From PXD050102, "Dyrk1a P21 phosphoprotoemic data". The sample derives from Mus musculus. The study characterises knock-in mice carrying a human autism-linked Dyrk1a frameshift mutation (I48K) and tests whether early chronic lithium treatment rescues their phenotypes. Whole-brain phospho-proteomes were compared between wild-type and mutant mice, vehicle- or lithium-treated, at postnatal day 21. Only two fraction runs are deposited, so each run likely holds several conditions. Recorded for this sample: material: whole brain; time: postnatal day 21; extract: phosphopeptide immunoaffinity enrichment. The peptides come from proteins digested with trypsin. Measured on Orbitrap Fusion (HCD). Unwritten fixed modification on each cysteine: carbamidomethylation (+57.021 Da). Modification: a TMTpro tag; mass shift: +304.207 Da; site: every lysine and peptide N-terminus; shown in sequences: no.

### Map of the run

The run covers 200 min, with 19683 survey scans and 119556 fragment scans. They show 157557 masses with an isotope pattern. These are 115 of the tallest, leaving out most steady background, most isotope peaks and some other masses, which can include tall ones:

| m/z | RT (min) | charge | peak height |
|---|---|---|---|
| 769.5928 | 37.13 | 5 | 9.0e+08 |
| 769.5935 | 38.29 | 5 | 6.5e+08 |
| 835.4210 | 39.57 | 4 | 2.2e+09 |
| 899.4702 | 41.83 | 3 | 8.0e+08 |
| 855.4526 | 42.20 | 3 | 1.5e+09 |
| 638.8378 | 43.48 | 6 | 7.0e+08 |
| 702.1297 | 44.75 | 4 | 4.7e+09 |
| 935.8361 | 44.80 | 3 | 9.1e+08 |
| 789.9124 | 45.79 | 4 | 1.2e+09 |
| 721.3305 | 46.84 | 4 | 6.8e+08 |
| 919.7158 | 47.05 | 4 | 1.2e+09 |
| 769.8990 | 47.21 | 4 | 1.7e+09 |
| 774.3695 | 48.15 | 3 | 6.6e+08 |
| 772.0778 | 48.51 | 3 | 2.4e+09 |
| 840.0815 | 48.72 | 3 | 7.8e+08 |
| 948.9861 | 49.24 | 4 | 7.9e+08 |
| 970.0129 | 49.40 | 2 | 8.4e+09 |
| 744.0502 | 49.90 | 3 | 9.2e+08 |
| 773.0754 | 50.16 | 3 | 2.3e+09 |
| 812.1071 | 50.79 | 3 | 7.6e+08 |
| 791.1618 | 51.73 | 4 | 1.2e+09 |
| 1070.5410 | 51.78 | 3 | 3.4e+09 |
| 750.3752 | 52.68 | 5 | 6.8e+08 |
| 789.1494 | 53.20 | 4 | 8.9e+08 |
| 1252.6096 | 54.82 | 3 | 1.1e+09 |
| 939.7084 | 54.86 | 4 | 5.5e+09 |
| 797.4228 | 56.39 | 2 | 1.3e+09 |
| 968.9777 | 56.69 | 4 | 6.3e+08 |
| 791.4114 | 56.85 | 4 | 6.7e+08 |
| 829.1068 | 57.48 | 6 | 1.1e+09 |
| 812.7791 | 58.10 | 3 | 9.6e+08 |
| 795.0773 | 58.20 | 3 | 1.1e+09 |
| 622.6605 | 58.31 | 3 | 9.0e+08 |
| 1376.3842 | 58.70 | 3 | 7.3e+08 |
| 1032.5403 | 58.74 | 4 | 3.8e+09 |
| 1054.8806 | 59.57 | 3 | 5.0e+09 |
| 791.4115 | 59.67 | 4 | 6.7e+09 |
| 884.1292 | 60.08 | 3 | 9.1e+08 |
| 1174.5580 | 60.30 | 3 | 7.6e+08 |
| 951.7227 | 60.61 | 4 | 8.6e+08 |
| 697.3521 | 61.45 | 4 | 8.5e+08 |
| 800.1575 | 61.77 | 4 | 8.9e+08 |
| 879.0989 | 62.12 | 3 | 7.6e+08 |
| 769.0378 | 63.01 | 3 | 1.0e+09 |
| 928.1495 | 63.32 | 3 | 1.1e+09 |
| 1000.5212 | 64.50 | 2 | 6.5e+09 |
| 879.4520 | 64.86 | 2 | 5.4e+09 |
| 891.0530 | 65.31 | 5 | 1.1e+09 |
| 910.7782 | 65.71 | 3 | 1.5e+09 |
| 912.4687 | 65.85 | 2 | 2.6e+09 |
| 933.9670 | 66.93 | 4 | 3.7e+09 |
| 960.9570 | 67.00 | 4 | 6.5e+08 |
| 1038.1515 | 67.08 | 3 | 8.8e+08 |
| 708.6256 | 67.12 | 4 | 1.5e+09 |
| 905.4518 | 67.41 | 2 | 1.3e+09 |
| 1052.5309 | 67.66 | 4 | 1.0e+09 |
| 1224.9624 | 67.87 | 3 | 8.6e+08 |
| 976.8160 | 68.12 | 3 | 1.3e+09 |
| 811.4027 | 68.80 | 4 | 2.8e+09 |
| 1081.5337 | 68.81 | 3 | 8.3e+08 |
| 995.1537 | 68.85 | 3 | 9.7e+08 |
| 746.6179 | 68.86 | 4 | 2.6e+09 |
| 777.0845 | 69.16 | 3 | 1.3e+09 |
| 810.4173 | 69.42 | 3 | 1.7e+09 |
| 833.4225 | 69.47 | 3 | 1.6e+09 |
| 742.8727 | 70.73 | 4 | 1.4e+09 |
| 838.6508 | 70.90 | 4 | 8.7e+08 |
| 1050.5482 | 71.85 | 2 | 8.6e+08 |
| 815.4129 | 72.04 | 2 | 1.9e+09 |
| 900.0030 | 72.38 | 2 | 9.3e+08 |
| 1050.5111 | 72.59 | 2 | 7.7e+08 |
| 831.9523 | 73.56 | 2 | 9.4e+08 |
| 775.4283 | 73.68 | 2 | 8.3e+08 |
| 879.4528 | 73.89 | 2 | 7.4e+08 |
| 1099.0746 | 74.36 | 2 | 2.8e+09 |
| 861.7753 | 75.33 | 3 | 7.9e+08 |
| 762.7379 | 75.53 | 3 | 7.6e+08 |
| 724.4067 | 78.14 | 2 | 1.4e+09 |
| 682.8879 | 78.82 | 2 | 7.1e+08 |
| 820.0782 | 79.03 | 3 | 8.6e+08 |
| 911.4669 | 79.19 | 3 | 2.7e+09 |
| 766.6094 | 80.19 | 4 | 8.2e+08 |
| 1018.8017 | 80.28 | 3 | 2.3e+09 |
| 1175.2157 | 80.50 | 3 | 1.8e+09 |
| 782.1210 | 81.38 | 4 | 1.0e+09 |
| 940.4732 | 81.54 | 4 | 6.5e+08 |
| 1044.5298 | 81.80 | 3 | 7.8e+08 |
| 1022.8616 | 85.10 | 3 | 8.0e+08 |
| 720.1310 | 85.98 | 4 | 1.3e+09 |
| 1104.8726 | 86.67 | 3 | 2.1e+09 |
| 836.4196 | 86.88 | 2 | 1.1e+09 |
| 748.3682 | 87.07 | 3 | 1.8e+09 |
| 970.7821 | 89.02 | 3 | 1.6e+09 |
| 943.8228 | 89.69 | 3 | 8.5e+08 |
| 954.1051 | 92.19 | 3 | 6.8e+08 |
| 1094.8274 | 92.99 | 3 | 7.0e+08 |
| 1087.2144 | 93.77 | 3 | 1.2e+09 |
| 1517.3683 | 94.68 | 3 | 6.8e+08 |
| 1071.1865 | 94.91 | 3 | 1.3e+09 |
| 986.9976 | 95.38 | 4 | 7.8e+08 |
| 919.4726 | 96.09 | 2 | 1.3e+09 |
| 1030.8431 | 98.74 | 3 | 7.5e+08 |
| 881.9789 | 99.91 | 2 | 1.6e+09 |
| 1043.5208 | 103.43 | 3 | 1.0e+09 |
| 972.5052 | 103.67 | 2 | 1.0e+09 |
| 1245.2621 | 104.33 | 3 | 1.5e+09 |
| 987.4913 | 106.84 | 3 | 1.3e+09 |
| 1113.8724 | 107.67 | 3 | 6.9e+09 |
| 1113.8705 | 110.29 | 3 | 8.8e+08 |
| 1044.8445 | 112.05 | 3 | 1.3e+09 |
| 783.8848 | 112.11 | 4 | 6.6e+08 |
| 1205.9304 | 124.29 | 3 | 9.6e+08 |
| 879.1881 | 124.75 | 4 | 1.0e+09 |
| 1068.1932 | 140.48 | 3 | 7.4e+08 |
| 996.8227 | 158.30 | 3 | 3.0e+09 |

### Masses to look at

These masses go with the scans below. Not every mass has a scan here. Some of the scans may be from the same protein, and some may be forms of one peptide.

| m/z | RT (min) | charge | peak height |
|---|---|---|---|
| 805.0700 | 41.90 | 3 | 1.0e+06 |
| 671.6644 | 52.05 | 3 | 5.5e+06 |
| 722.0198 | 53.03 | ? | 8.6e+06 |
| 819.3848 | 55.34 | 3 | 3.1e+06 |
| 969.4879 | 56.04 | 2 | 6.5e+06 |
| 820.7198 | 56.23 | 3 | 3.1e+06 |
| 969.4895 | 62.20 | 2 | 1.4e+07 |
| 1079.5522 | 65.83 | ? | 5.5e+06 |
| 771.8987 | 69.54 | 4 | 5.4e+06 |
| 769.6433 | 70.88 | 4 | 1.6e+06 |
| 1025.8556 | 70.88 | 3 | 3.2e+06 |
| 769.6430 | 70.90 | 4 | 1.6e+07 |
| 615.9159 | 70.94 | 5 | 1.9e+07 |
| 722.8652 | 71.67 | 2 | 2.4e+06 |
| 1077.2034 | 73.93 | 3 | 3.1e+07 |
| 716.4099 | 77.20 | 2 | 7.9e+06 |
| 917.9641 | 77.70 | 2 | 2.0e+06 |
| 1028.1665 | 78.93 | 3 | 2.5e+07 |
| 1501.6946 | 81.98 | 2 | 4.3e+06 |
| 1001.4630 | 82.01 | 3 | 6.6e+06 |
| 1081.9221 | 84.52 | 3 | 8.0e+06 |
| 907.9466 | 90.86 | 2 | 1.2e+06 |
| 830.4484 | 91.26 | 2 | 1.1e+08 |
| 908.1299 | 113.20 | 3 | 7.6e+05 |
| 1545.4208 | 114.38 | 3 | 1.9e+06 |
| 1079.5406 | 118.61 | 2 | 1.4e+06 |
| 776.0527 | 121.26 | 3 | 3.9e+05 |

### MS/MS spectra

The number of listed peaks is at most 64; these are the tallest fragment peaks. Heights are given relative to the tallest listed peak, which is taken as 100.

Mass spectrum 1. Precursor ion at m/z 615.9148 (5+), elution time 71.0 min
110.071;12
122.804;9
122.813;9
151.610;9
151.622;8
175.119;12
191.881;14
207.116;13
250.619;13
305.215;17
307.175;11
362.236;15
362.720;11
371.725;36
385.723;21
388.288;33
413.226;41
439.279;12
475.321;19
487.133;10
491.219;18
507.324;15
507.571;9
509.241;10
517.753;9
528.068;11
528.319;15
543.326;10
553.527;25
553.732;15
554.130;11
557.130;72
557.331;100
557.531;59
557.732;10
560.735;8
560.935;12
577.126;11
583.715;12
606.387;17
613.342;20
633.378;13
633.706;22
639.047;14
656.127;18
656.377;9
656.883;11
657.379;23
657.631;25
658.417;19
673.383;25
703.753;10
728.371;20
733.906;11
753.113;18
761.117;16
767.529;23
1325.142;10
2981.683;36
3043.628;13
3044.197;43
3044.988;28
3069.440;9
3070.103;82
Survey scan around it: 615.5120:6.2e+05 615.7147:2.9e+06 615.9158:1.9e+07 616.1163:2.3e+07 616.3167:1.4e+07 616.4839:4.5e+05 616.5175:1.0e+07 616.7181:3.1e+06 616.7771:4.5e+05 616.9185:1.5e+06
Match: GLES[Phospho]PLKKS[Phospho]PS[Phospho]ADSIHTR 85% or something unlisted 15%
Ion assignments: 110.071: Imm-H, 175.119: y1, 207.116: y3++, 305.215: tag ion, 307.175: y5++, 362.236: b1, 413.226: y3, 475.321: b2, 613.342: y5, 658.417: b7-H3PO4++, 673.383: b4-H3PO4, 728.371: y6

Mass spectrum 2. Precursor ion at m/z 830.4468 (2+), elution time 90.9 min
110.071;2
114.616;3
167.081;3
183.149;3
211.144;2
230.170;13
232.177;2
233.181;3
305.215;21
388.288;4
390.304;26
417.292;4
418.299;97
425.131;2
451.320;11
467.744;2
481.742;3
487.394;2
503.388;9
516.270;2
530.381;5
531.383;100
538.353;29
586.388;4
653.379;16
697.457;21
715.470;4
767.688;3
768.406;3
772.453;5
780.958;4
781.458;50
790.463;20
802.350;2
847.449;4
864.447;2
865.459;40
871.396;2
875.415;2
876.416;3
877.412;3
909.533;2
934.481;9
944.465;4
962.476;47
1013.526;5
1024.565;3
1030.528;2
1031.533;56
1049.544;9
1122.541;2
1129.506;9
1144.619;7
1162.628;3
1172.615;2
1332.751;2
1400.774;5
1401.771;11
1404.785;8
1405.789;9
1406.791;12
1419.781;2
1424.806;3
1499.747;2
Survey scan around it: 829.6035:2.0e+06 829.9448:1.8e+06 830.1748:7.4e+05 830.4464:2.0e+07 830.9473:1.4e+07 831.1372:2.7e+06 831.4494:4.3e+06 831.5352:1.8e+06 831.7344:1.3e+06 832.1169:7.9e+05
Match: IIPS[Phospho]PDDSK 99%
Ion assignments: 183.149: internal IP-CO, 211.144: internal IP, 305.215: tag ion, 390.304: a1, 418.299: b1, 451.320: y1, 467.744: y6-H3PO4++, 503.388: a2, 516.270: y7-H3PO4++, 531.383: b2, 538.353: y2, 653.379: y3, 697.457: b4-H3PO4, 768.406: y4, 781.458: p-H3PO4++, 847.449: y5-H2O, 865.459: y5, 909.533: b6-H3PO4, 934.481: y6-H3PO4, 1024.565: b7-H3PO4, 1031.533: y7-H3PO4, 1122.541: b7, 1129.506: y7, 1144.619: y8-H3PO4

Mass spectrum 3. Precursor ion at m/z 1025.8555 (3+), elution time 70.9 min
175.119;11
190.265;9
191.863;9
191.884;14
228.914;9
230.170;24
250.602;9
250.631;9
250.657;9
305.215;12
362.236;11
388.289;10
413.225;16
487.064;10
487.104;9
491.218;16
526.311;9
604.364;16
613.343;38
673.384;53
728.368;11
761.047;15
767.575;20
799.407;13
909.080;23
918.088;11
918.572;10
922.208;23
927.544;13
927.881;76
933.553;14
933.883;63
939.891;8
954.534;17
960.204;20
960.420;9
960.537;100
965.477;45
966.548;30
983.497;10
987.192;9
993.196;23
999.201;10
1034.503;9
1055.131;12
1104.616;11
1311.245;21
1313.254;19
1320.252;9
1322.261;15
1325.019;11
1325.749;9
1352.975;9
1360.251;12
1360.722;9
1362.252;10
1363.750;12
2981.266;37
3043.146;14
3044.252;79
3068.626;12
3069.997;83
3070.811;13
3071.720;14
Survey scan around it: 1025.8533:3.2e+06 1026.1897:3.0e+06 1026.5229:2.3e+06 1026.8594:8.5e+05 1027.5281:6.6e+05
The same neutral mass as scan 1, in a different charge state and at about the same time. The peaks in common include that scan's b1, y1, y3, y5 and y6.
Match: GLES[Phospho]PLKKS[Phospho]PS[Phospho]ADSIHTR 98%
Ion assignments: 175.119: y1, 305.215: tag ion, 362.236: b1, 413.225: y3, 526.311: y4, 604.364: b3, 613.343: y5, 673.384: b4-H3PO4, 728.368: y6, 799.407: y7, 965.477: y9-H3PO4, 993.196: p-H3PO4+++

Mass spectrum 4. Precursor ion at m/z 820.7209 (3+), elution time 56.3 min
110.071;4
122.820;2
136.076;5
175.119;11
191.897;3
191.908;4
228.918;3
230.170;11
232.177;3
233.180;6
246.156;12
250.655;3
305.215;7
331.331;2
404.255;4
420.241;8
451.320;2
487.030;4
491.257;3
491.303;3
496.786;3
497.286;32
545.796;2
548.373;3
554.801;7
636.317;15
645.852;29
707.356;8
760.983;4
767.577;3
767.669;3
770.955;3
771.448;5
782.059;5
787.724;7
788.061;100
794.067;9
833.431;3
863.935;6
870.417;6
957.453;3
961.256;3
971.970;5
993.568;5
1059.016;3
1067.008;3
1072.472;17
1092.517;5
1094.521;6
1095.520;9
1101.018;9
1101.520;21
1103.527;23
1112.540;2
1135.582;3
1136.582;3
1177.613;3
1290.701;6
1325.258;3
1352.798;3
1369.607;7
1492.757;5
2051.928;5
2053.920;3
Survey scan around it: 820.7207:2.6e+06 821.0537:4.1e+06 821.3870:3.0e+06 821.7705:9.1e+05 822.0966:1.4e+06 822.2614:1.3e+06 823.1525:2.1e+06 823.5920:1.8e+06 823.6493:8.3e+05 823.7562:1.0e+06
Match: DTDAYSDLS[Phospho]DGEKEAR 99%
Ion assignments: 136.076: Imm-Y, 175.119: y1, 246.156: y2, 305.215: tag ion, 404.255: y4++, 420.241: b1, 497.286: y6++, 545.796: y7-H2O++, 554.801: y7++, 636.317: b3, 645.852: y9-H3PO4++, 707.356: b4, 788.061: p-H3PO4+++, 863.935: y13-H3PO4++, 870.417: b5, 957.453: b6, 971.970: y15-H3PO4++, 993.568: y6, 1059.016: b14-H3PO4++, 1072.472: b7, 1177.613: y8-H3PO4, 1290.701: y9-H3PO4, 1369.607: b10-H3PO4, 1492.757: y11-H3PO4

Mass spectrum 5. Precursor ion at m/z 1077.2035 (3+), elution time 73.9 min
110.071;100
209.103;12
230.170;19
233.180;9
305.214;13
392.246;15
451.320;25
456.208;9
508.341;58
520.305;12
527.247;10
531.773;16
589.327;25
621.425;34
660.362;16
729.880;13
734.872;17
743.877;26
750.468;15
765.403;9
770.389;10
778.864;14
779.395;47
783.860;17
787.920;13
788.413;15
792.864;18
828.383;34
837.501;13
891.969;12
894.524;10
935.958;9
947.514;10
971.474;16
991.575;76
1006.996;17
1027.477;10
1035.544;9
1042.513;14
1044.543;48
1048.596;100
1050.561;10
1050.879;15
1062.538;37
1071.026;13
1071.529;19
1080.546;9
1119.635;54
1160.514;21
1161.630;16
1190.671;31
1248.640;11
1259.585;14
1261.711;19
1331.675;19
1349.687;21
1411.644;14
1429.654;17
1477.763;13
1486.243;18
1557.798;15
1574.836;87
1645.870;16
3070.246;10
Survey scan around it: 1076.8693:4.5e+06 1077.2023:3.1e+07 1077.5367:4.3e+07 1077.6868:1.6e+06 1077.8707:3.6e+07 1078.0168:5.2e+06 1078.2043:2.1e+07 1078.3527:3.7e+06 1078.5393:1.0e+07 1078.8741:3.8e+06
Match: SQSASS[Phospho]IDVSTHAPSEAAAGPGSELGK 55% or SQS[Phospho]ASSIDVSTHAPSEAAAGPGSELGK 30% or SQSAS[Phospho]SIDVSTHAPSEAAAGPGSELGK 10%
Ion assignments, taking the likeliest candidate: 110.071: Imm-H, 209.103: internal HA, 305.214: tag ion, 392.246: b1, 451.320: y1, 456.208: internal PSEAA, 508.341: y2, 520.305: b2, 527.247: internal PSEAAA, 589.327: b3-H2O, 621.425: y3, 660.362: b4-H2O, 743.877: b12-H3PO4++, 750.468: y4, 765.403: b5, 779.395: b13-H3PO4++, 783.860: b12-H2O++, 787.920: y14++, 792.864: b12++, 828.383: b13++, 837.501: y5, 891.969: y16++, 894.524: y6, 935.958: b16-H3PO4++, 947.514: b7-H3PO4, 971.474: b17-H3PO4++, 991.575: y7, 1006.996: b18-H3PO4++, 1027.477: b7-H2O, 1035.544: y19++, 1042.513: b19-H3PO4++, 1044.543: p-H3PO4+++, 1048.596: y8, 1062.538: b8-H3PO4, 1071.026: b20-H3PO4++, 1071.529: p-NH3+++, 1119.635: y9, 1160.514: b8, 1190.671: y10, 1248.640: b10-H3PO4, 1259.585: b9, 1261.711: y11, 1349.687: b11-H3PO4, 1429.654: b11-H2O, 1574.836: y14, 1645.870: y15

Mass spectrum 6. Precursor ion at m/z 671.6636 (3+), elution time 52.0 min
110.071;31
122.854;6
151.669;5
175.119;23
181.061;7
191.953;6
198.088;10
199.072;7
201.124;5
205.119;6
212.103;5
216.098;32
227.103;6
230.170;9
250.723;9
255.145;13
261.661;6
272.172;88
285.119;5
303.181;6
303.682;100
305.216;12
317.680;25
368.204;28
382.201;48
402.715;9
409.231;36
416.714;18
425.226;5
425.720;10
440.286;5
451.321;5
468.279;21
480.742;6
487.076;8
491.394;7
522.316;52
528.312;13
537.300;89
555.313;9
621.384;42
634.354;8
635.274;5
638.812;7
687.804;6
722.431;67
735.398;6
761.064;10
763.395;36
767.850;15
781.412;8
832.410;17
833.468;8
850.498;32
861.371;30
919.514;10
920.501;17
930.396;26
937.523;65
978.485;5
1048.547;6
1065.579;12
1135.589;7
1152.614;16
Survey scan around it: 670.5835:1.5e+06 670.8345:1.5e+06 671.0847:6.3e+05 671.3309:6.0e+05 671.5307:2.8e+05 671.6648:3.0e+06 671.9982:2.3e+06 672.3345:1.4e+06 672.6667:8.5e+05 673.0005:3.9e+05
Match: YS[Phospho]PESQSQTVLHPR 99%
Ion assignments: 110.071: Imm-H, 175.119: y1, 198.088: internal SQ-H2O, 201.124: internal TV, 205.119: y3++, 216.098: internal SQ, 227.103: internal PE, 255.145: y2-NH3, 261.661: y4++, 272.172: y2, 305.216: tag ion, 409.231: y3, 440.286: a1, 468.279: b1, 522.316: y4, 537.300: b2-H3PO4, 621.384: y5, 634.354: b3-H3PO4, 635.274: b2, 722.431: y6, 763.395: b4-H3PO4, 833.468: y7-NH3, 850.498: y7, 861.371: b4, 919.514: y8-H2O, 920.501: y8-NH3, 930.396: b5-H2O, 937.523: y8, 978.485: b6-H3PO4, 1048.547: y9-NH3, 1065.579: y9, 1135.589: y10-NH3, 1152.614: y10

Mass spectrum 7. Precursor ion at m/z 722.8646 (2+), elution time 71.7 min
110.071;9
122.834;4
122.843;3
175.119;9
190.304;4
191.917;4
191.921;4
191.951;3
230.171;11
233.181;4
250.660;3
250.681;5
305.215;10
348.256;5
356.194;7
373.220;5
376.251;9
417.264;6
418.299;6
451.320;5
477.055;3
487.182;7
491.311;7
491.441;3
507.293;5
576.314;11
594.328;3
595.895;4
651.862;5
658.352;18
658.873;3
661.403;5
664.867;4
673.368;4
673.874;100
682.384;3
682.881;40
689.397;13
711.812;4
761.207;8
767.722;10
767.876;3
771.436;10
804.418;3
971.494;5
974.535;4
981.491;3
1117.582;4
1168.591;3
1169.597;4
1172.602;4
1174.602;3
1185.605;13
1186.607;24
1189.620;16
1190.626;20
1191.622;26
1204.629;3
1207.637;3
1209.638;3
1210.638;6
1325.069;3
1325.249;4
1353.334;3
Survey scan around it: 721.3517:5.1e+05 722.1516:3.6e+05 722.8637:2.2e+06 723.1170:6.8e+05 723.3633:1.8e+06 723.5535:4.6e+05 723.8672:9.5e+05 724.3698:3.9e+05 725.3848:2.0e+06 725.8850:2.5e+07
Match: AMS[Phospho]IPTSPTR 99%
Ion assignments: 175.119: y1, 305.215: tag ion, 348.256: a1, 356.194: y3-NH3, 373.220: y3, 376.251: b1, 507.293: b2, 576.314: b3-H3PO4, 658.352: y6, 673.874: p-H3PO4++, 689.397: b4-H3PO4, 771.436: y7, 971.494: y9-H3PO4, 974.535: b7-H3PO4

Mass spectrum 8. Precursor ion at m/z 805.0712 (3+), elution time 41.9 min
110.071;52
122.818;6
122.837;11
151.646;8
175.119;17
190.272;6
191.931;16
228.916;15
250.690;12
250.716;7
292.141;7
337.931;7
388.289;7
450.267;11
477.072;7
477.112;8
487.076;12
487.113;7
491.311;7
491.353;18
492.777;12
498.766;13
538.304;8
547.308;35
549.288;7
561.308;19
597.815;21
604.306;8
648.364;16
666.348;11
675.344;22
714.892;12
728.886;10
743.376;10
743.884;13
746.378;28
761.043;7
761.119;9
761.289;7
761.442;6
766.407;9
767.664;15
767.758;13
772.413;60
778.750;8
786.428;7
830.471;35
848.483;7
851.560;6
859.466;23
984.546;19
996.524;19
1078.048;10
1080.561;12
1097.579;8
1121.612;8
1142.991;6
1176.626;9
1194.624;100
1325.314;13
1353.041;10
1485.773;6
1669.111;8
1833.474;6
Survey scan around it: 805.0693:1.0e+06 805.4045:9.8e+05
Match: NAASLS[Phospho]PGHPTHLAAAASAER 99%
Ion assignments: 110.071: Imm-H, 175.119: y1, 292.141: internal PGH, 498.766: y10++, 549.288: y11++, 561.308: b9-H3PO4++, 597.815: y12++, 604.306: y6, 648.364: b4, 666.348: y13++, 675.344: y7, 728.886: b12-H3PO4++, 743.376: y15++, 746.378: y8, 761.442: b5, 772.413: p-H3PO4+++, 830.471: b6-H3PO4, 859.466: y9, 984.546: b8-H3PO4, 996.524: y10, 1097.579: y11, 1121.612: b9-H3PO4, 1194.624: y12

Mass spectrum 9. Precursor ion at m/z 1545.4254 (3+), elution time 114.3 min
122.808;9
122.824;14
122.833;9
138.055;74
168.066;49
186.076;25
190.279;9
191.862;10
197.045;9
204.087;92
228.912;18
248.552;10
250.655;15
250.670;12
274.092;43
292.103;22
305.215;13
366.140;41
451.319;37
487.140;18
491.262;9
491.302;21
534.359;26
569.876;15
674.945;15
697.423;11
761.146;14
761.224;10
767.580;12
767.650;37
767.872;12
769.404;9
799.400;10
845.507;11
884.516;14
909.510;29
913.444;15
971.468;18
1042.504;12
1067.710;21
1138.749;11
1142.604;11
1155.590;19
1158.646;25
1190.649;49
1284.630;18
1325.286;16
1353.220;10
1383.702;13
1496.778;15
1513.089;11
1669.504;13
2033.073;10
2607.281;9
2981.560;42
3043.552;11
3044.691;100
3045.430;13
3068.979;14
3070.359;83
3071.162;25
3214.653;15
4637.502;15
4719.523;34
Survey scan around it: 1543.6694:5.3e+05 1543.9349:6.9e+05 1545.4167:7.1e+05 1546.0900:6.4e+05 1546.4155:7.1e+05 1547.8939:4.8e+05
Match: YETASDAIEVIS[Phospho]PASS[Phospho]PAPPQEKPQAYQPDM[Oxidation]VK selected as M+1 55% or YETASDAIEVIS[Phospho]PAS[Phospho]SPAPPQEKPQAYQPDM[Oxidation]VK selected as M+1 20% or YETASDAIEVISPAS[Phospho]S[Phospho]PAPPQEKPQAYQPDM[Oxidation]VK selected as M+1 15%
Ion assignments, taking the likeliest candidate: 305.215: tag ion, 451.319: y1, 697.423: y3, 769.404: b4, 845.507: y5-CH4SO, 909.510: y5, 971.468: b6, 1042.504: b7, 1155.590: b8, 1158.646: y15-CH4SO++, 1190.649: y15++, 1284.630: b9, 1383.702: b10, 1496.778: b11

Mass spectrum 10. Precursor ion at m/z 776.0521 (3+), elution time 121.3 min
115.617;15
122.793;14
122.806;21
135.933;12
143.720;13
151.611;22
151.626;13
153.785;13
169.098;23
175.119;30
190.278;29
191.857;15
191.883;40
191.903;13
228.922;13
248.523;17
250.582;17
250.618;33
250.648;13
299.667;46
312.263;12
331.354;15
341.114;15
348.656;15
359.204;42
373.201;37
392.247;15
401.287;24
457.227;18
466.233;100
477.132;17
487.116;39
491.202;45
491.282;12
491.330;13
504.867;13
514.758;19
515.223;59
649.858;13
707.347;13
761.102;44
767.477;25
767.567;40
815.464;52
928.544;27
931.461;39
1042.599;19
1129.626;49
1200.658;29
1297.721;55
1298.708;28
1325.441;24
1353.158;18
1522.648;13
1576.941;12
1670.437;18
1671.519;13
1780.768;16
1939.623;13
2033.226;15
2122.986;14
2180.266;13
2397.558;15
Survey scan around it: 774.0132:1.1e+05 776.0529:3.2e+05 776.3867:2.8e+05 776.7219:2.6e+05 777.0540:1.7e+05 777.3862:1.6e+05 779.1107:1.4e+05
Match: SHS[Phospho]FADPASNLGLEDIIR 90% or S[Phospho]HSFADPASNLGLEDIIR 5%
Ion assignments, taking the likeliest candidate: 169.098: internal PA, 175.119: y1, 299.667: b3-H3PO4++, 348.656: b3++, 373.201: b4-H3PO4++, 392.247: b1, 401.287: y3, 466.233: b6-H3PO4++, 514.758: b7-H3PO4++, 515.223: b6++, 815.464: y7, 928.544: y8, 931.461: b6-H3PO4, 1042.599: y9, 1129.626: y10, 1200.658: y11, 1297.721: y12

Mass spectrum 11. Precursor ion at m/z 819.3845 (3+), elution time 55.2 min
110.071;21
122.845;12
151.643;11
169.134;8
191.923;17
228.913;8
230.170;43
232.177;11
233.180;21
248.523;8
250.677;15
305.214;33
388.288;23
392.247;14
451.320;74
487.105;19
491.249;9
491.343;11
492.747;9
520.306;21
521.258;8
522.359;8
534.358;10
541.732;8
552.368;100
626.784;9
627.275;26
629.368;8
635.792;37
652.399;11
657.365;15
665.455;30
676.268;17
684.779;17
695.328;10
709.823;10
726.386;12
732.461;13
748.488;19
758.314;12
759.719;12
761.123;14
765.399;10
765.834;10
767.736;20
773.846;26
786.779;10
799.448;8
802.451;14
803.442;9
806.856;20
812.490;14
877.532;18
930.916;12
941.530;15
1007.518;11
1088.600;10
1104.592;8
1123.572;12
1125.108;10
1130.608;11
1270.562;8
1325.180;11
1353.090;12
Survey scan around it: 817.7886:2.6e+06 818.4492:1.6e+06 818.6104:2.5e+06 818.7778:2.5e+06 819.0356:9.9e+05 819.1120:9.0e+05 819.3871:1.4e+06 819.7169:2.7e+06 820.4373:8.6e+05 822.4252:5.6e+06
Match: SQHS[Phospho]SGNGNDFEM[Oxidation]ITK 60% or SQHSS[Phospho]GNGNDFEM[Oxidation]ITK 35%
Ion assignments, taking the likeliest candidate: 110.071: Imm-H, 305.214: tag ion, 392.247: b1, 451.320: y1, 492.747: b7-H3PO4++, 520.306: b2, 521.258: b8-H3PO4++, 534.358: y2-H2O, 541.732: b7++, 552.368: y2, 629.368: a3, 635.792: b10-H3PO4++, 657.365: b3, 665.455: y3, 676.268: b10-NH3++, 684.779: b10++, 726.386: b4-H3PO4, 748.488: y4-CH4SO, 758.314: b11++, 773.846: b12-H3PO4++, 812.490: y4, 877.532: y5-CH4SO, 941.530: y5, 1088.600: y6, 1270.562: b10-H3PO4

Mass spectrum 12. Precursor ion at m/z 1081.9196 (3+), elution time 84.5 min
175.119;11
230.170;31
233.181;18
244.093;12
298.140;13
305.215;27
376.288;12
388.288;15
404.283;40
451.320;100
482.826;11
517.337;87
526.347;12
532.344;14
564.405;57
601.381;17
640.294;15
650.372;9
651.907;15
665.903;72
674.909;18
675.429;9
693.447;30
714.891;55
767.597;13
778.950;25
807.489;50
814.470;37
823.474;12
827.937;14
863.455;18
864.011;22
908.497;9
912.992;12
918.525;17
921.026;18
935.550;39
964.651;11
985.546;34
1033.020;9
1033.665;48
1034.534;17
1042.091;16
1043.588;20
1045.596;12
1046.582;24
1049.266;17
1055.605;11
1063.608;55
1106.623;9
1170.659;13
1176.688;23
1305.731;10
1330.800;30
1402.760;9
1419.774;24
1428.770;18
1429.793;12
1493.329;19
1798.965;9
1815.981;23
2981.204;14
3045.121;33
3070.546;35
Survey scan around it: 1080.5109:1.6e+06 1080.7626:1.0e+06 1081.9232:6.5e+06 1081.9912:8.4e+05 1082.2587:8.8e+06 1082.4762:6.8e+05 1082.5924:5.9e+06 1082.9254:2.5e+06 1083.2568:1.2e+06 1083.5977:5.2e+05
Match: VQKS[Phospho]PAEPEAVNEIQQNELK 99%
Ion assignments: 244.093: internal NE, 298.140: internal PAE, 305.215: tag ion, 376.288: a1, 404.283: b1, 451.320: y1, 482.826: b3++, 517.337: b4-H3PO4++, 532.344: b2, 564.405: y2, 601.381: b6-H3PO4++, 640.294: internal PEAVNE, 650.372: b6++, 665.903: b7-H3PO4++, 675.429: y3-H2O, 693.447: y3, 714.891: b7++, 778.950: b9-H3PO4++, 807.489: y4, 814.470: b10-H3PO4++, 827.937: b9++, 863.455: b10++, 864.011: b11-H3PO4++, 908.497: y13++, 912.992: b11++, 918.525: y5-NH3, 921.026: b12-H3PO4++, 935.550: y5, 964.651: b3, 985.546: b13-H3PO4++, 1033.665: b4-H3PO4, 1034.534: b13++, 1042.091: b14-H3PO4++, 1045.596: y6-H2O, 1046.582: y6-NH3, 1049.266: p-H3PO4+++, 1063.608: y6, 1176.688: y7, 1305.731: y8, 1330.800: b7-H3PO4, 1402.760: y9-NH3, 1419.774: y9, 1428.770: b7, 1798.965: y13-NH3, 1815.981: y13

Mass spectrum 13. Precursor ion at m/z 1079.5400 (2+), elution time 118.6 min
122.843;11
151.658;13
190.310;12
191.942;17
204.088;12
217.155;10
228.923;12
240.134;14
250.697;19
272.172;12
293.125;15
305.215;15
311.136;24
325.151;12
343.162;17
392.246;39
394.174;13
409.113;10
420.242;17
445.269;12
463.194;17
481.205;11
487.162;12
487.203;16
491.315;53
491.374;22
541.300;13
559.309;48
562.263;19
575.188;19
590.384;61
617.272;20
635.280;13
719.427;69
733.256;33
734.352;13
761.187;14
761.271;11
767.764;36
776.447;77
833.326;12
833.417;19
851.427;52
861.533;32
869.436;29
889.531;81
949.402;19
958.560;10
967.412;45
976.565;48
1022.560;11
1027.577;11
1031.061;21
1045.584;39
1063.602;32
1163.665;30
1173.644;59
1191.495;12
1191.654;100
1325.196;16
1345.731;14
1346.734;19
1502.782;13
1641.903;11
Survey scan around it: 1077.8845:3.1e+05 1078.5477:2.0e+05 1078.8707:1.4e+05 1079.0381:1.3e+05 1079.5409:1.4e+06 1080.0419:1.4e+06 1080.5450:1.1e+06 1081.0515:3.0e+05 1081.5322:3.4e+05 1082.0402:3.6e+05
Match: SVVEGISSQPGSS[Phospho]PSGTVV 90% or SVVEGISSQPGS[Phospho]SPSGTVV 5%
Ion assignments, taking the likeliest candidate: 217.155: y2, 305.215: tag ion, 343.162: internal PSGT, 392.246: b1, 409.113: internal PGSS[Phospho], 491.315: b2, 541.300: y6-H2O, 559.309: y6, 590.384: b3, 719.427: b4, 776.447: b5, 861.533: a6, 869.436: y10-H3PO4, 889.531: b6, 949.402: y10-H2O, 958.560: b7-H2O, 967.412: y10, 976.565: b7, 1045.584: b8-H2O, 1063.602: b8, 1163.665: a9, 1173.644: b9-H2O, 1191.654: b9, 1345.731: b11, 1346.734: b11 iso1

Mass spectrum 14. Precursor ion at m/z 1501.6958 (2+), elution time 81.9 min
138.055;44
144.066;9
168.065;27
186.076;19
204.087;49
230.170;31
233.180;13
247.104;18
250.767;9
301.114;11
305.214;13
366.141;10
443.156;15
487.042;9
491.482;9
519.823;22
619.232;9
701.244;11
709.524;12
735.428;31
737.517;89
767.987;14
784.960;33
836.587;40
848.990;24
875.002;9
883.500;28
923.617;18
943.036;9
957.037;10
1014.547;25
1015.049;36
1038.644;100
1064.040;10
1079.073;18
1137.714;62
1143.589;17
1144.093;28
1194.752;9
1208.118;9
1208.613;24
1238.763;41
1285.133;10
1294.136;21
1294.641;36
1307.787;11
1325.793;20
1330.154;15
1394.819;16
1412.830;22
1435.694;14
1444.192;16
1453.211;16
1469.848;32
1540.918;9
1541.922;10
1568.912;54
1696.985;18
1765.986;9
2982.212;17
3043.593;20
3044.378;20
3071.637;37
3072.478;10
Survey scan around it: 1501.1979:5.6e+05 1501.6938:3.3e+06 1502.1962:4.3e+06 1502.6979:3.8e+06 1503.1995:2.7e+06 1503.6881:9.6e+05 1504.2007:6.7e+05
Match: KVSDVTSSGVQS[Phospho]FDEEEGDANN 99%
Ion assignments: 247.104: y2, 301.114: y3-NH3, 305.214: tag ion, 619.232: y6, 709.524: a1, 737.517: b1, 836.587: b2, 848.990: b11++, 883.500: b12-H3PO4++, 923.617: b3, 957.037: b13-H3PO4++, 1014.547: b14-H3PO4++, 1015.049: b14-H3PO4++ iso1, 1038.644: b4, 1079.073: b15-H3PO4++, 1137.714: b5, 1143.589: b16-H3PO4++, 1144.093: b16-H3PO4++ iso1, 1208.118: b17-H3PO4++, 1208.613: b17-H3PO4++ iso1, 1238.763: b6, 1294.136: b19-H3PO4++, 1294.641: b19-H3PO4++ iso1, 1307.787: b7-H2O, 1325.793: b7, 1394.819: b8-H2O, 1412.830: b8, 1469.848: b9, 1540.918: a10, 1541.922: a10 iso1, 1568.912: b10, 1696.985: b11, 1765.986: b12-H3PO4

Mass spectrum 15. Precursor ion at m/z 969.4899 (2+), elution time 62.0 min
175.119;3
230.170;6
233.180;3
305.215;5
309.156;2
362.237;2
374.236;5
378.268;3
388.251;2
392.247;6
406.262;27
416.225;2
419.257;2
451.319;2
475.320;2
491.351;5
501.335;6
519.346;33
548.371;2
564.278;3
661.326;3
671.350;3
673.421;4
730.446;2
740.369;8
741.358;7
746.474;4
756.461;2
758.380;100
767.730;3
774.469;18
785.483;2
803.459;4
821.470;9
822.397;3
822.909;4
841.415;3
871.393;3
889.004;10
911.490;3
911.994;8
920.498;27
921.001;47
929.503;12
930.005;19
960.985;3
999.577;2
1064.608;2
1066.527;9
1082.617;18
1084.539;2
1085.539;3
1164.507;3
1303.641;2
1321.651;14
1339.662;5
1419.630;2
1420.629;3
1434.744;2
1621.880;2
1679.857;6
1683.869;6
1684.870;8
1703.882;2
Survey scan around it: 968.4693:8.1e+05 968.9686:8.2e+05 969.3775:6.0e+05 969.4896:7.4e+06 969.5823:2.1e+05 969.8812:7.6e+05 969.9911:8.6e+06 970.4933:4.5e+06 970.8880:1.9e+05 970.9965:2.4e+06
Match: TLPGTPGAT[Phospho]PPASGSSR 99%
Ion assignments: 175.119: y1, 305.215: tag ion, 378.268: a1, 406.262: b1, 491.351: a2, 501.335: b2-H2O, 519.346: b2, 564.278: y6, 661.326: y7, 673.421: b4, 740.369: y8-H2O, 741.358: y8-NH3, 746.474: a5, 756.461: b5-H2O, 758.380: y8, 774.469: b5, 841.415: y9-H3PO4, 920.498: p-H3PO4++, 921.001: p-H3PO4++ iso1, 999.577: b8, 1066.527: y12-H3PO4, 1082.617: b9-H3PO4, 1164.507: y12, 1321.651: y15-H3PO4, 1419.630: y15, 1420.629: y15 iso1, 1434.744: y16-H3PO4

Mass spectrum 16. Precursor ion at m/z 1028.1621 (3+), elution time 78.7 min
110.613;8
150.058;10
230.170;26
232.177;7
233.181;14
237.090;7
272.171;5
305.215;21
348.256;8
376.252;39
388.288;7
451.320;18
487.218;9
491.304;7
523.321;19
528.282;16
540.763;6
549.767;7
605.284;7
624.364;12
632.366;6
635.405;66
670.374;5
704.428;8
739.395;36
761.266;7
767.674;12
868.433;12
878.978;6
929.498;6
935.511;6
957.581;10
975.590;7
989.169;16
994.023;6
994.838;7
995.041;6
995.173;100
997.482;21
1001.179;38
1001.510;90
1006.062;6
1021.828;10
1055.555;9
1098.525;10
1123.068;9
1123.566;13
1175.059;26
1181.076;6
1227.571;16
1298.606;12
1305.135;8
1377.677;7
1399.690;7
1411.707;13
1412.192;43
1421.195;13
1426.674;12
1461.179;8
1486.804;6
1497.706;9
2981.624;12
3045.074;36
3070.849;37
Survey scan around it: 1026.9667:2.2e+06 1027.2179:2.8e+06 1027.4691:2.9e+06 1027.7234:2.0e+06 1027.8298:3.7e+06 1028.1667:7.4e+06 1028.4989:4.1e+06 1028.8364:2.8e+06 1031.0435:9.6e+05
Match: AFTDEETEAQAGQASWPRS[Phospho]PSK selected as M+1 99%
Ion assignments: 305.215: tag ion, 348.256: a1, 376.252: b1, 451.320: y1, 523.321: b2, 528.282: y6++, 624.364: b3, 635.405: y3, 704.428: y4-H3PO4, 739.395: b4, 868.433: b5, 878.978: y14-H3PO4++, 957.581: y6-H3PO4, 994.023: y16-H3PO4++, 995.173: p-H3PO4+++, 997.482: b6, 1021.828: p-H2O+++, 1055.555: y6, 1098.525: b7, 1123.068: y18-H3PO4++, 1123.566: y18-H3PO4++ iso1, 1175.059: b19-H3PO4++, 1227.571: b8, 1298.606: b9, 1426.674: b10, 1486.804: y11-H3PO4, 1497.706: b11

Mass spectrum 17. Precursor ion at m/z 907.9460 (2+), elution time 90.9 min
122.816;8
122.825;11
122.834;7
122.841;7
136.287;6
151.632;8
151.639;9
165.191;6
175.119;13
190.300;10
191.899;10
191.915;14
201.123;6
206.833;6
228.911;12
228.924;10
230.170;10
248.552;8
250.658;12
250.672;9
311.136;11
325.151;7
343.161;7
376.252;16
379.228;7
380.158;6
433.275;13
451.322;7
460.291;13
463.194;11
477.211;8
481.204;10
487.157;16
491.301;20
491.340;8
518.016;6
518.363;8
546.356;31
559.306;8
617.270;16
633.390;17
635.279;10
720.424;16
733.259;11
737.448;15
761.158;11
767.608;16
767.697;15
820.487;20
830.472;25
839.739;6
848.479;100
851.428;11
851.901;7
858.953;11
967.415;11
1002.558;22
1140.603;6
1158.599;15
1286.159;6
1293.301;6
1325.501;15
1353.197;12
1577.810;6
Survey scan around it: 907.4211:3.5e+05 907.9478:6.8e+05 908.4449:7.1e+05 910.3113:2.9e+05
Match: AGISSQPGSS[Phospho]PSGTVV 85% or AGISSQPGS[Phospho]SPSGTVV 10%
Ion assignments, taking the likeliest candidate: 343.161: internal PSGT, 376.252: b1, 433.275: b2, 518.363: a3, 546.356: b3, 559.306: y6, 633.390: b4, 720.424: b5, 820.487: a6, 830.472: b6-H2O, 848.479: b6, 858.953: p-H3PO4++, 967.415: y10, 1002.558: b8, 1158.599: b10-H3PO4

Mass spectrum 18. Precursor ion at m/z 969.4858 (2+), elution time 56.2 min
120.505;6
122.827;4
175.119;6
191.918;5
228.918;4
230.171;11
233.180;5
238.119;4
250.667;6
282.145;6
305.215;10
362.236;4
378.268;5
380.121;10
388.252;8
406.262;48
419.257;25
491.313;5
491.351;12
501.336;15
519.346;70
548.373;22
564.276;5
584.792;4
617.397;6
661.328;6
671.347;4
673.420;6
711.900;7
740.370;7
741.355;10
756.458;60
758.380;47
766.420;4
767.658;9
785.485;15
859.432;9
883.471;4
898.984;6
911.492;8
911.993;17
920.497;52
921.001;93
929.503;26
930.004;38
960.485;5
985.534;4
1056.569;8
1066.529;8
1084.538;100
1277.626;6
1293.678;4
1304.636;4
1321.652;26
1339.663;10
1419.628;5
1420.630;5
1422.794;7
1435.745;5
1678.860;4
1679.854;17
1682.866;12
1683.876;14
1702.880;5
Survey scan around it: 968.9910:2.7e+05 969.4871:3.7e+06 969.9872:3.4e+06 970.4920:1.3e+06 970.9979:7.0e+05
The same precursor as scan 15, but 6 min earlier. A modification may sit on another residue here, which would move the fragments between the two sites. Recurring here: that scan's b1, b2, b4, y1, y6, y7, y8 and y15.
Match: TLPGT[Phospho]PGATPPASGSSR 99%
Ion assignments: 175.119: y1, 305.215: tag ion, 378.268: a1, 406.262: b1, 491.351: a2, 501.336: b2-H2O, 519.346: b2, 564.276: y6, 661.328: y7, 673.420: b4, 740.370: y8-H2O, 741.355: y8-NH3, 756.458: b5-H3PO4, 758.380: y8, 859.432: y9, 920.497: p-H3PO4++, 921.001: p-H3PO4++ iso1, 960.485: p-H2O++, 1066.529: y12-H2O, 1084.538: y12, 1321.652: y15-H3PO4, 1419.628: y15, 1420.630: y15 iso1

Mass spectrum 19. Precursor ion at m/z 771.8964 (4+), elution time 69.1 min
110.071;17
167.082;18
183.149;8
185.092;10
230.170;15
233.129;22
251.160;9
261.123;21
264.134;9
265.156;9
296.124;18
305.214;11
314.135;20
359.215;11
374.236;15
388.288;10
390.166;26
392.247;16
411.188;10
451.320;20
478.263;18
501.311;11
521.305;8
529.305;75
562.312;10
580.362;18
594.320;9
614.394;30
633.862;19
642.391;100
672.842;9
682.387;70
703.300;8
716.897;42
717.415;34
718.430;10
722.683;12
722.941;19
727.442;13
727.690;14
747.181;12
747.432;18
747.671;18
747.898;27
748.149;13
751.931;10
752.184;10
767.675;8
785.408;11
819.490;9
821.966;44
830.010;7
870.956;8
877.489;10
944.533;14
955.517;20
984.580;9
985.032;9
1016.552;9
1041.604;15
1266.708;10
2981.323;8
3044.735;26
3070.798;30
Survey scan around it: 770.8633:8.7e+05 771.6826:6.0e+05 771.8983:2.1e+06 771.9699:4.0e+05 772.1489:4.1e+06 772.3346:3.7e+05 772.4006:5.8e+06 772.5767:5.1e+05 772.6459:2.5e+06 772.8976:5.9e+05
Match: SHIPSEPYEPIS[Phospho]PPQGPAVHEK 99%
Ion assignments: 110.071: Imm-H, 167.082: internal PS-H2O, 185.092: internal PS, 233.129: internal PY-CO, 261.123: internal PY, 265.156: b2++, 296.124: internal PSE-H2O, 305.214: tag ion, 314.135: internal PSE, 359.215: y3++, 390.166: internal EPY, 392.247: b1, 411.188: internal PSEP, 451.320: y1, 478.263: b6++, 501.311: a2, 521.305: y7++, 529.305: b2, 580.362: y2, 614.394: a3, 633.862: y9++, 642.391: b3, 672.842: b9++, 682.387: y10++, 716.897: y11-H3PO4++, 717.415: y3, 821.966: y13-H3PO4++, 870.956: y13++, 955.517: b6, 984.580: y6, 1016.552: y16-H3PO4++, 1041.604: y7, 1266.708: y9

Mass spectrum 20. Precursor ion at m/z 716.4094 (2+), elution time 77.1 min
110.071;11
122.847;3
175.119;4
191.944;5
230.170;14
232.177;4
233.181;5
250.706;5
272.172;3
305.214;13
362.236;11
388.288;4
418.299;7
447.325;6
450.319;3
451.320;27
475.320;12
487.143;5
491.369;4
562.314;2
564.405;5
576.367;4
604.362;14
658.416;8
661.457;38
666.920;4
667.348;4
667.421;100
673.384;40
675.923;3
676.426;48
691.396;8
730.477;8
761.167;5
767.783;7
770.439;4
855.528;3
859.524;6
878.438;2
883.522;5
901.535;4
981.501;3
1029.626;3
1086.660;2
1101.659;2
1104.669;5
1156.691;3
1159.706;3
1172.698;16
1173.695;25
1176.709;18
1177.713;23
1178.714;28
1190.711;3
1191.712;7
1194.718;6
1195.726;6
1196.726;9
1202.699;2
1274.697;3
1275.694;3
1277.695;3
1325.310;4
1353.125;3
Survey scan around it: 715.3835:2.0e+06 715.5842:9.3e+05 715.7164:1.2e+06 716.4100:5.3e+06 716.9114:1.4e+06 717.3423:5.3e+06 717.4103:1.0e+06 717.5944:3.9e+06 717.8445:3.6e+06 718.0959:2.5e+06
Match: GLES[Phospho]PLK 85% or something unlisted 15%
Ion assignments: 305.214: tag ion, 362.236: b1, 447.325: a2, 451.320: y1, 475.320: b2, 564.405: y2, 576.367: a3, 604.362: b3, 661.457: y3, 667.421: p-H3PO4++, 673.384: b4-H3PO4, 730.477: y4-H3PO4, 770.439: b5-H3PO4, 859.524: y5-H3PO4, 883.522: b6-H3PO4, 981.501: b6

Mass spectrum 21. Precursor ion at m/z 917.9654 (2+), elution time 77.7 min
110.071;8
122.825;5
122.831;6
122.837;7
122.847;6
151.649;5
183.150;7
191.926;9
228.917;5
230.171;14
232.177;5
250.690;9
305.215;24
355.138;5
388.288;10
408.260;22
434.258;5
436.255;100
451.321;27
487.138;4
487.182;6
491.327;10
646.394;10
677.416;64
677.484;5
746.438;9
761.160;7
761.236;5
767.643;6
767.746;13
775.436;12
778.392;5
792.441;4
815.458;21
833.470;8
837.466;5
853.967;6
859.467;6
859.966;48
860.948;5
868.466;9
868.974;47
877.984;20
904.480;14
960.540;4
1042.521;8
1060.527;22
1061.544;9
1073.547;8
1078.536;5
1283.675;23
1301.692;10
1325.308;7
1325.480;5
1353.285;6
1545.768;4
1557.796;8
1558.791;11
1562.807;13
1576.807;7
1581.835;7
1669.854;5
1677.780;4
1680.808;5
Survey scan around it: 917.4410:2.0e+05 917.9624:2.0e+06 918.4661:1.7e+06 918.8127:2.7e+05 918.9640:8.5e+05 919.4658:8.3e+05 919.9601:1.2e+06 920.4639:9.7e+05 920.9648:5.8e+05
Match: MPIEESS[Phospho]PEK 95% or MPIEES[Phospho]SPEK 5%
Ion assignments, taking the likeliest candidate: 305.215: tag ion, 408.260: a1, 436.255: b1, 451.321: y1, 646.394: b3, 677.416: y3, 746.438: y4-H3PO4, 775.436: b4, 833.470: y5-H3PO4, 868.974: p-H3PO4++, 904.480: b5, 1060.527: b7-H3PO4, 1301.692: y9-H3PO4

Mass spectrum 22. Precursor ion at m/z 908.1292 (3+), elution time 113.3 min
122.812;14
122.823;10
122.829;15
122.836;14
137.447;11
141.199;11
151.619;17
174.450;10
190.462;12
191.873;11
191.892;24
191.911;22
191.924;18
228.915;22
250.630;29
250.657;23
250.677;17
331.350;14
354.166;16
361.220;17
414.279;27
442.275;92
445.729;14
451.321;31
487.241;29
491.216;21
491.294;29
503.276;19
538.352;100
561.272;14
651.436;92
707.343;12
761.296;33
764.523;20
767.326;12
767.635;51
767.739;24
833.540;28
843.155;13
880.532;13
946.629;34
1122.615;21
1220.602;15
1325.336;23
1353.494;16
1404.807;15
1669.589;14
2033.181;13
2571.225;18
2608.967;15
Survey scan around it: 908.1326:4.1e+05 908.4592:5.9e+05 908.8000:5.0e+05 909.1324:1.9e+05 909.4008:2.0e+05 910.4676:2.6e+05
Match: HPS[Phospho]LASSGVNGGTQLS[Phospho]ILSK selected as M+1 90%
Ion assignments: 361.220: b4-H3PO4++, 414.279: a1, 442.275: b1, 445.729: b5++, 451.321: y1, 538.352: y2, 561.272: b8++, 651.436: y3, 764.523: y4, 833.540: y5-H3PO4, 946.629: y6-H3PO4, 1122.615: b9-H3PO4, 1220.602: b9

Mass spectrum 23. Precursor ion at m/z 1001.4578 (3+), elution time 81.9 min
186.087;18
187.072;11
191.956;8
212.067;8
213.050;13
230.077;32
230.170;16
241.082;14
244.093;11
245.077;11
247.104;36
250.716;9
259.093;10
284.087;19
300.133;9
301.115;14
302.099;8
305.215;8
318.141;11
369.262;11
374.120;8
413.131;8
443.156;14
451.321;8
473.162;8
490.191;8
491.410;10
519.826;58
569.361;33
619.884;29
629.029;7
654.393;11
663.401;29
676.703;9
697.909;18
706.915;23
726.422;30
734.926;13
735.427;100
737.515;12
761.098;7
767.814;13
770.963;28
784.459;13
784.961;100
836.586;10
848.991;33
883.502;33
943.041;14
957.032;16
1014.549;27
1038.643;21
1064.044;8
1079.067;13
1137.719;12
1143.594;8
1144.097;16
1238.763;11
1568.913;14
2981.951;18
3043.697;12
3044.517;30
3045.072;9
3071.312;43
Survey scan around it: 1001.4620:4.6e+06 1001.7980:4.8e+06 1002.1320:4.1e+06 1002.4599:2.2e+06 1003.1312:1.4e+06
The same neutral mass as scan 14, in a different charge state and at about the same time. Recurring here: that scan's b1, b2, b4, b5, b6, b10, b11++ and y2.
Match: KVSDVTSSGVQS[Phospho]FDEEEGDANN 99%
Ion assignments: 186.087: internal AN, 187.072: internal EG, 230.077: y2-NH3, 241.082: internal EE-H2O, 244.093: internal GDA, 245.077: internal DE, 247.104: y2, 259.093: internal EE, 284.087: internal EGD-H2O, 300.133: y3-H2O, 301.115: y3-NH3, 302.099: internal EGD, 305.215: tag ion, 318.141: y3, 369.262: b1++, 374.120: internal DEE, 473.162: y5-NH3, 490.191: y5, 519.826: b4++, 569.361: b5++, 619.884: b6++, 654.393: b7-H2O++, 663.401: b7++, 697.909: b8-H2O++, 706.915: b8++, 726.422: b9-H2O++, 735.427: b9++, 737.515: b1, 784.961: b10++, 836.586: b2, 848.991: b11++, 883.502: b12-H3PO4++, 957.032: b13-H3PO4++, 1014.549: b14-H3PO4++, 1038.643: b4, 1079.067: b15-H3PO4++, 1137.719: b5, 1143.594: b16-H3PO4++, 1144.097: b16-H3PO4++ iso1, 1238.763: b6, 1568.913: b10

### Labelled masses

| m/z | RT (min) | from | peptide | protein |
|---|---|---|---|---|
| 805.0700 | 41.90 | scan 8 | NAASLS[Phospho]PGHPTHLAAAASAER | Ncor1 |
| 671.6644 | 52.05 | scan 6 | YS[Phospho]PESQSQTVLHPR | Ncor1 |
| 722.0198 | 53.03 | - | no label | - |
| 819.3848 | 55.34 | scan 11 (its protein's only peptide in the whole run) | SQHS[Phospho]SGNGNDFEM[Oxidation]ITK (site uncertain) | Sec62 (rests on one peptide) |
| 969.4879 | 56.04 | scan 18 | TLPGT[Phospho]PGATPPASGSSR | Dmwd |
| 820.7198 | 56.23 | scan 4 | DTDAYSDLS[Phospho]DGEKEAR | Fam131b |
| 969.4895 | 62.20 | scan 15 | TLPGTPGAT[Phospho]PPASGSSR | Dmwd |
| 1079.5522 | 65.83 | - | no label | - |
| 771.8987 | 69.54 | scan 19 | SHIPSEPYEPIS[Phospho]PPQGPAVHEK | Ncor1 |
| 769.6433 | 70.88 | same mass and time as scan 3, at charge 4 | GLES[Phospho]PLKKS[Phospho]PS[Phospho]ADSIHTR | Inpp5f |
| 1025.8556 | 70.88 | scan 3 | GLES[Phospho]PLKKS[Phospho]PS[Phospho]ADSIHTR | Inpp5f |
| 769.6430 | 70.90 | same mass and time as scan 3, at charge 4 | GLES[Phospho]PLKKS[Phospho]PS[Phospho]ADSIHTR | Inpp5f |
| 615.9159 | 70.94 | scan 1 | GLES[Phospho]PLKKS[Phospho]PS[Phospho]ADSIHTR | Inpp5f |
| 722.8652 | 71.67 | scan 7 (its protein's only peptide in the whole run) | AMS[Phospho]IPTSPTR | Crhr1 (or a close relative) (rests on one peptide) |
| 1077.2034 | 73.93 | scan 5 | SQSASS[Phospho]IDVSTHAPSEAAAGPGSELGK (site uncertain) | Inpp5f |
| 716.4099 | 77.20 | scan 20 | GLES[Phospho]PLK | Inpp5f |
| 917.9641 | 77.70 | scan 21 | MPIEESS[Phospho]PEK (site uncertain) | Ncor1 |
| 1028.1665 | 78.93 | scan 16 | AFTDEETEAQAGQASWPRS[Phospho]PSK selected as M+1 | Dmwd |
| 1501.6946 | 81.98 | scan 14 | KVSDVTSSGVQS[Phospho]FDEEEGDANN | Fam131b |
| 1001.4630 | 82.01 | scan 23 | KVSDVTSSGVQS[Phospho]FDEEEGDANN | Fam131b |
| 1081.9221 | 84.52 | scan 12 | VQKS[Phospho]PAEPEAVNEIQQNELK | Inpp5f |
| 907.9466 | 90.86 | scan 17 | AGISSQPGSS[Phospho]PSGTVV (site uncertain) | a variant or close relative of Dmwd |
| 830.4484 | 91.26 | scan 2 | IIPS[Phospho]PDDSK | Inpp5f |
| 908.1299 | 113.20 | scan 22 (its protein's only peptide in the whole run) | HPS[Phospho]LASSGVNGGTQLS[Phospho]ILSK selected as M+1 | Adcyap1r1 (rests on one peptide) |
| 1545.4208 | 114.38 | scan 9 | YETASDAIEVIS[Phospho]PASS[Phospho]PAPPQEKPQAYQPDM[Oxidation]VK selected as M+1 (site uncertain) | Ncor1 |
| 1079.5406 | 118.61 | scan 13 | SVVEGISSQPGSS[Phospho]PSGTVV (site uncertain) | Dmwd |
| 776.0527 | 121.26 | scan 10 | SHS[Phospho]FADPASNLGLEDIIR (site uncertain) | Ncor1 |

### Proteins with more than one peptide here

- Scans 1, 2, 3, 5, 12 and 20: 5 peptides of Phosphatidylinositide phosphatase SAC2 (Inpp5f, Q8CDA1). These scans cover residues 120-128, 906-950 and 1100-1119 of its 1132 residues.
- Scans 4, 14 and 23: 2 peptides of Protein FAM131B (Fam131b, Q3TY60). These scans cover residues 109-124 and 311-332 of its 332 residues.
- Scans 6, 8, 9, 10, 19 and 21: 6 peptides of Nuclear receptor corepressor 1 (Ncor1, Q60974). These scans cover residues 1201-1210, 1700-1720, 1982-2014, 2115-2128, 2154-2175 and 2265-2282 of its 2453 residues.
- Scans 13, 15, 16, 17 and 18: 4 peptides of Dystrophia myotonica WD repeat-containing protein (Dmwd, Q08274) or of its close relatives.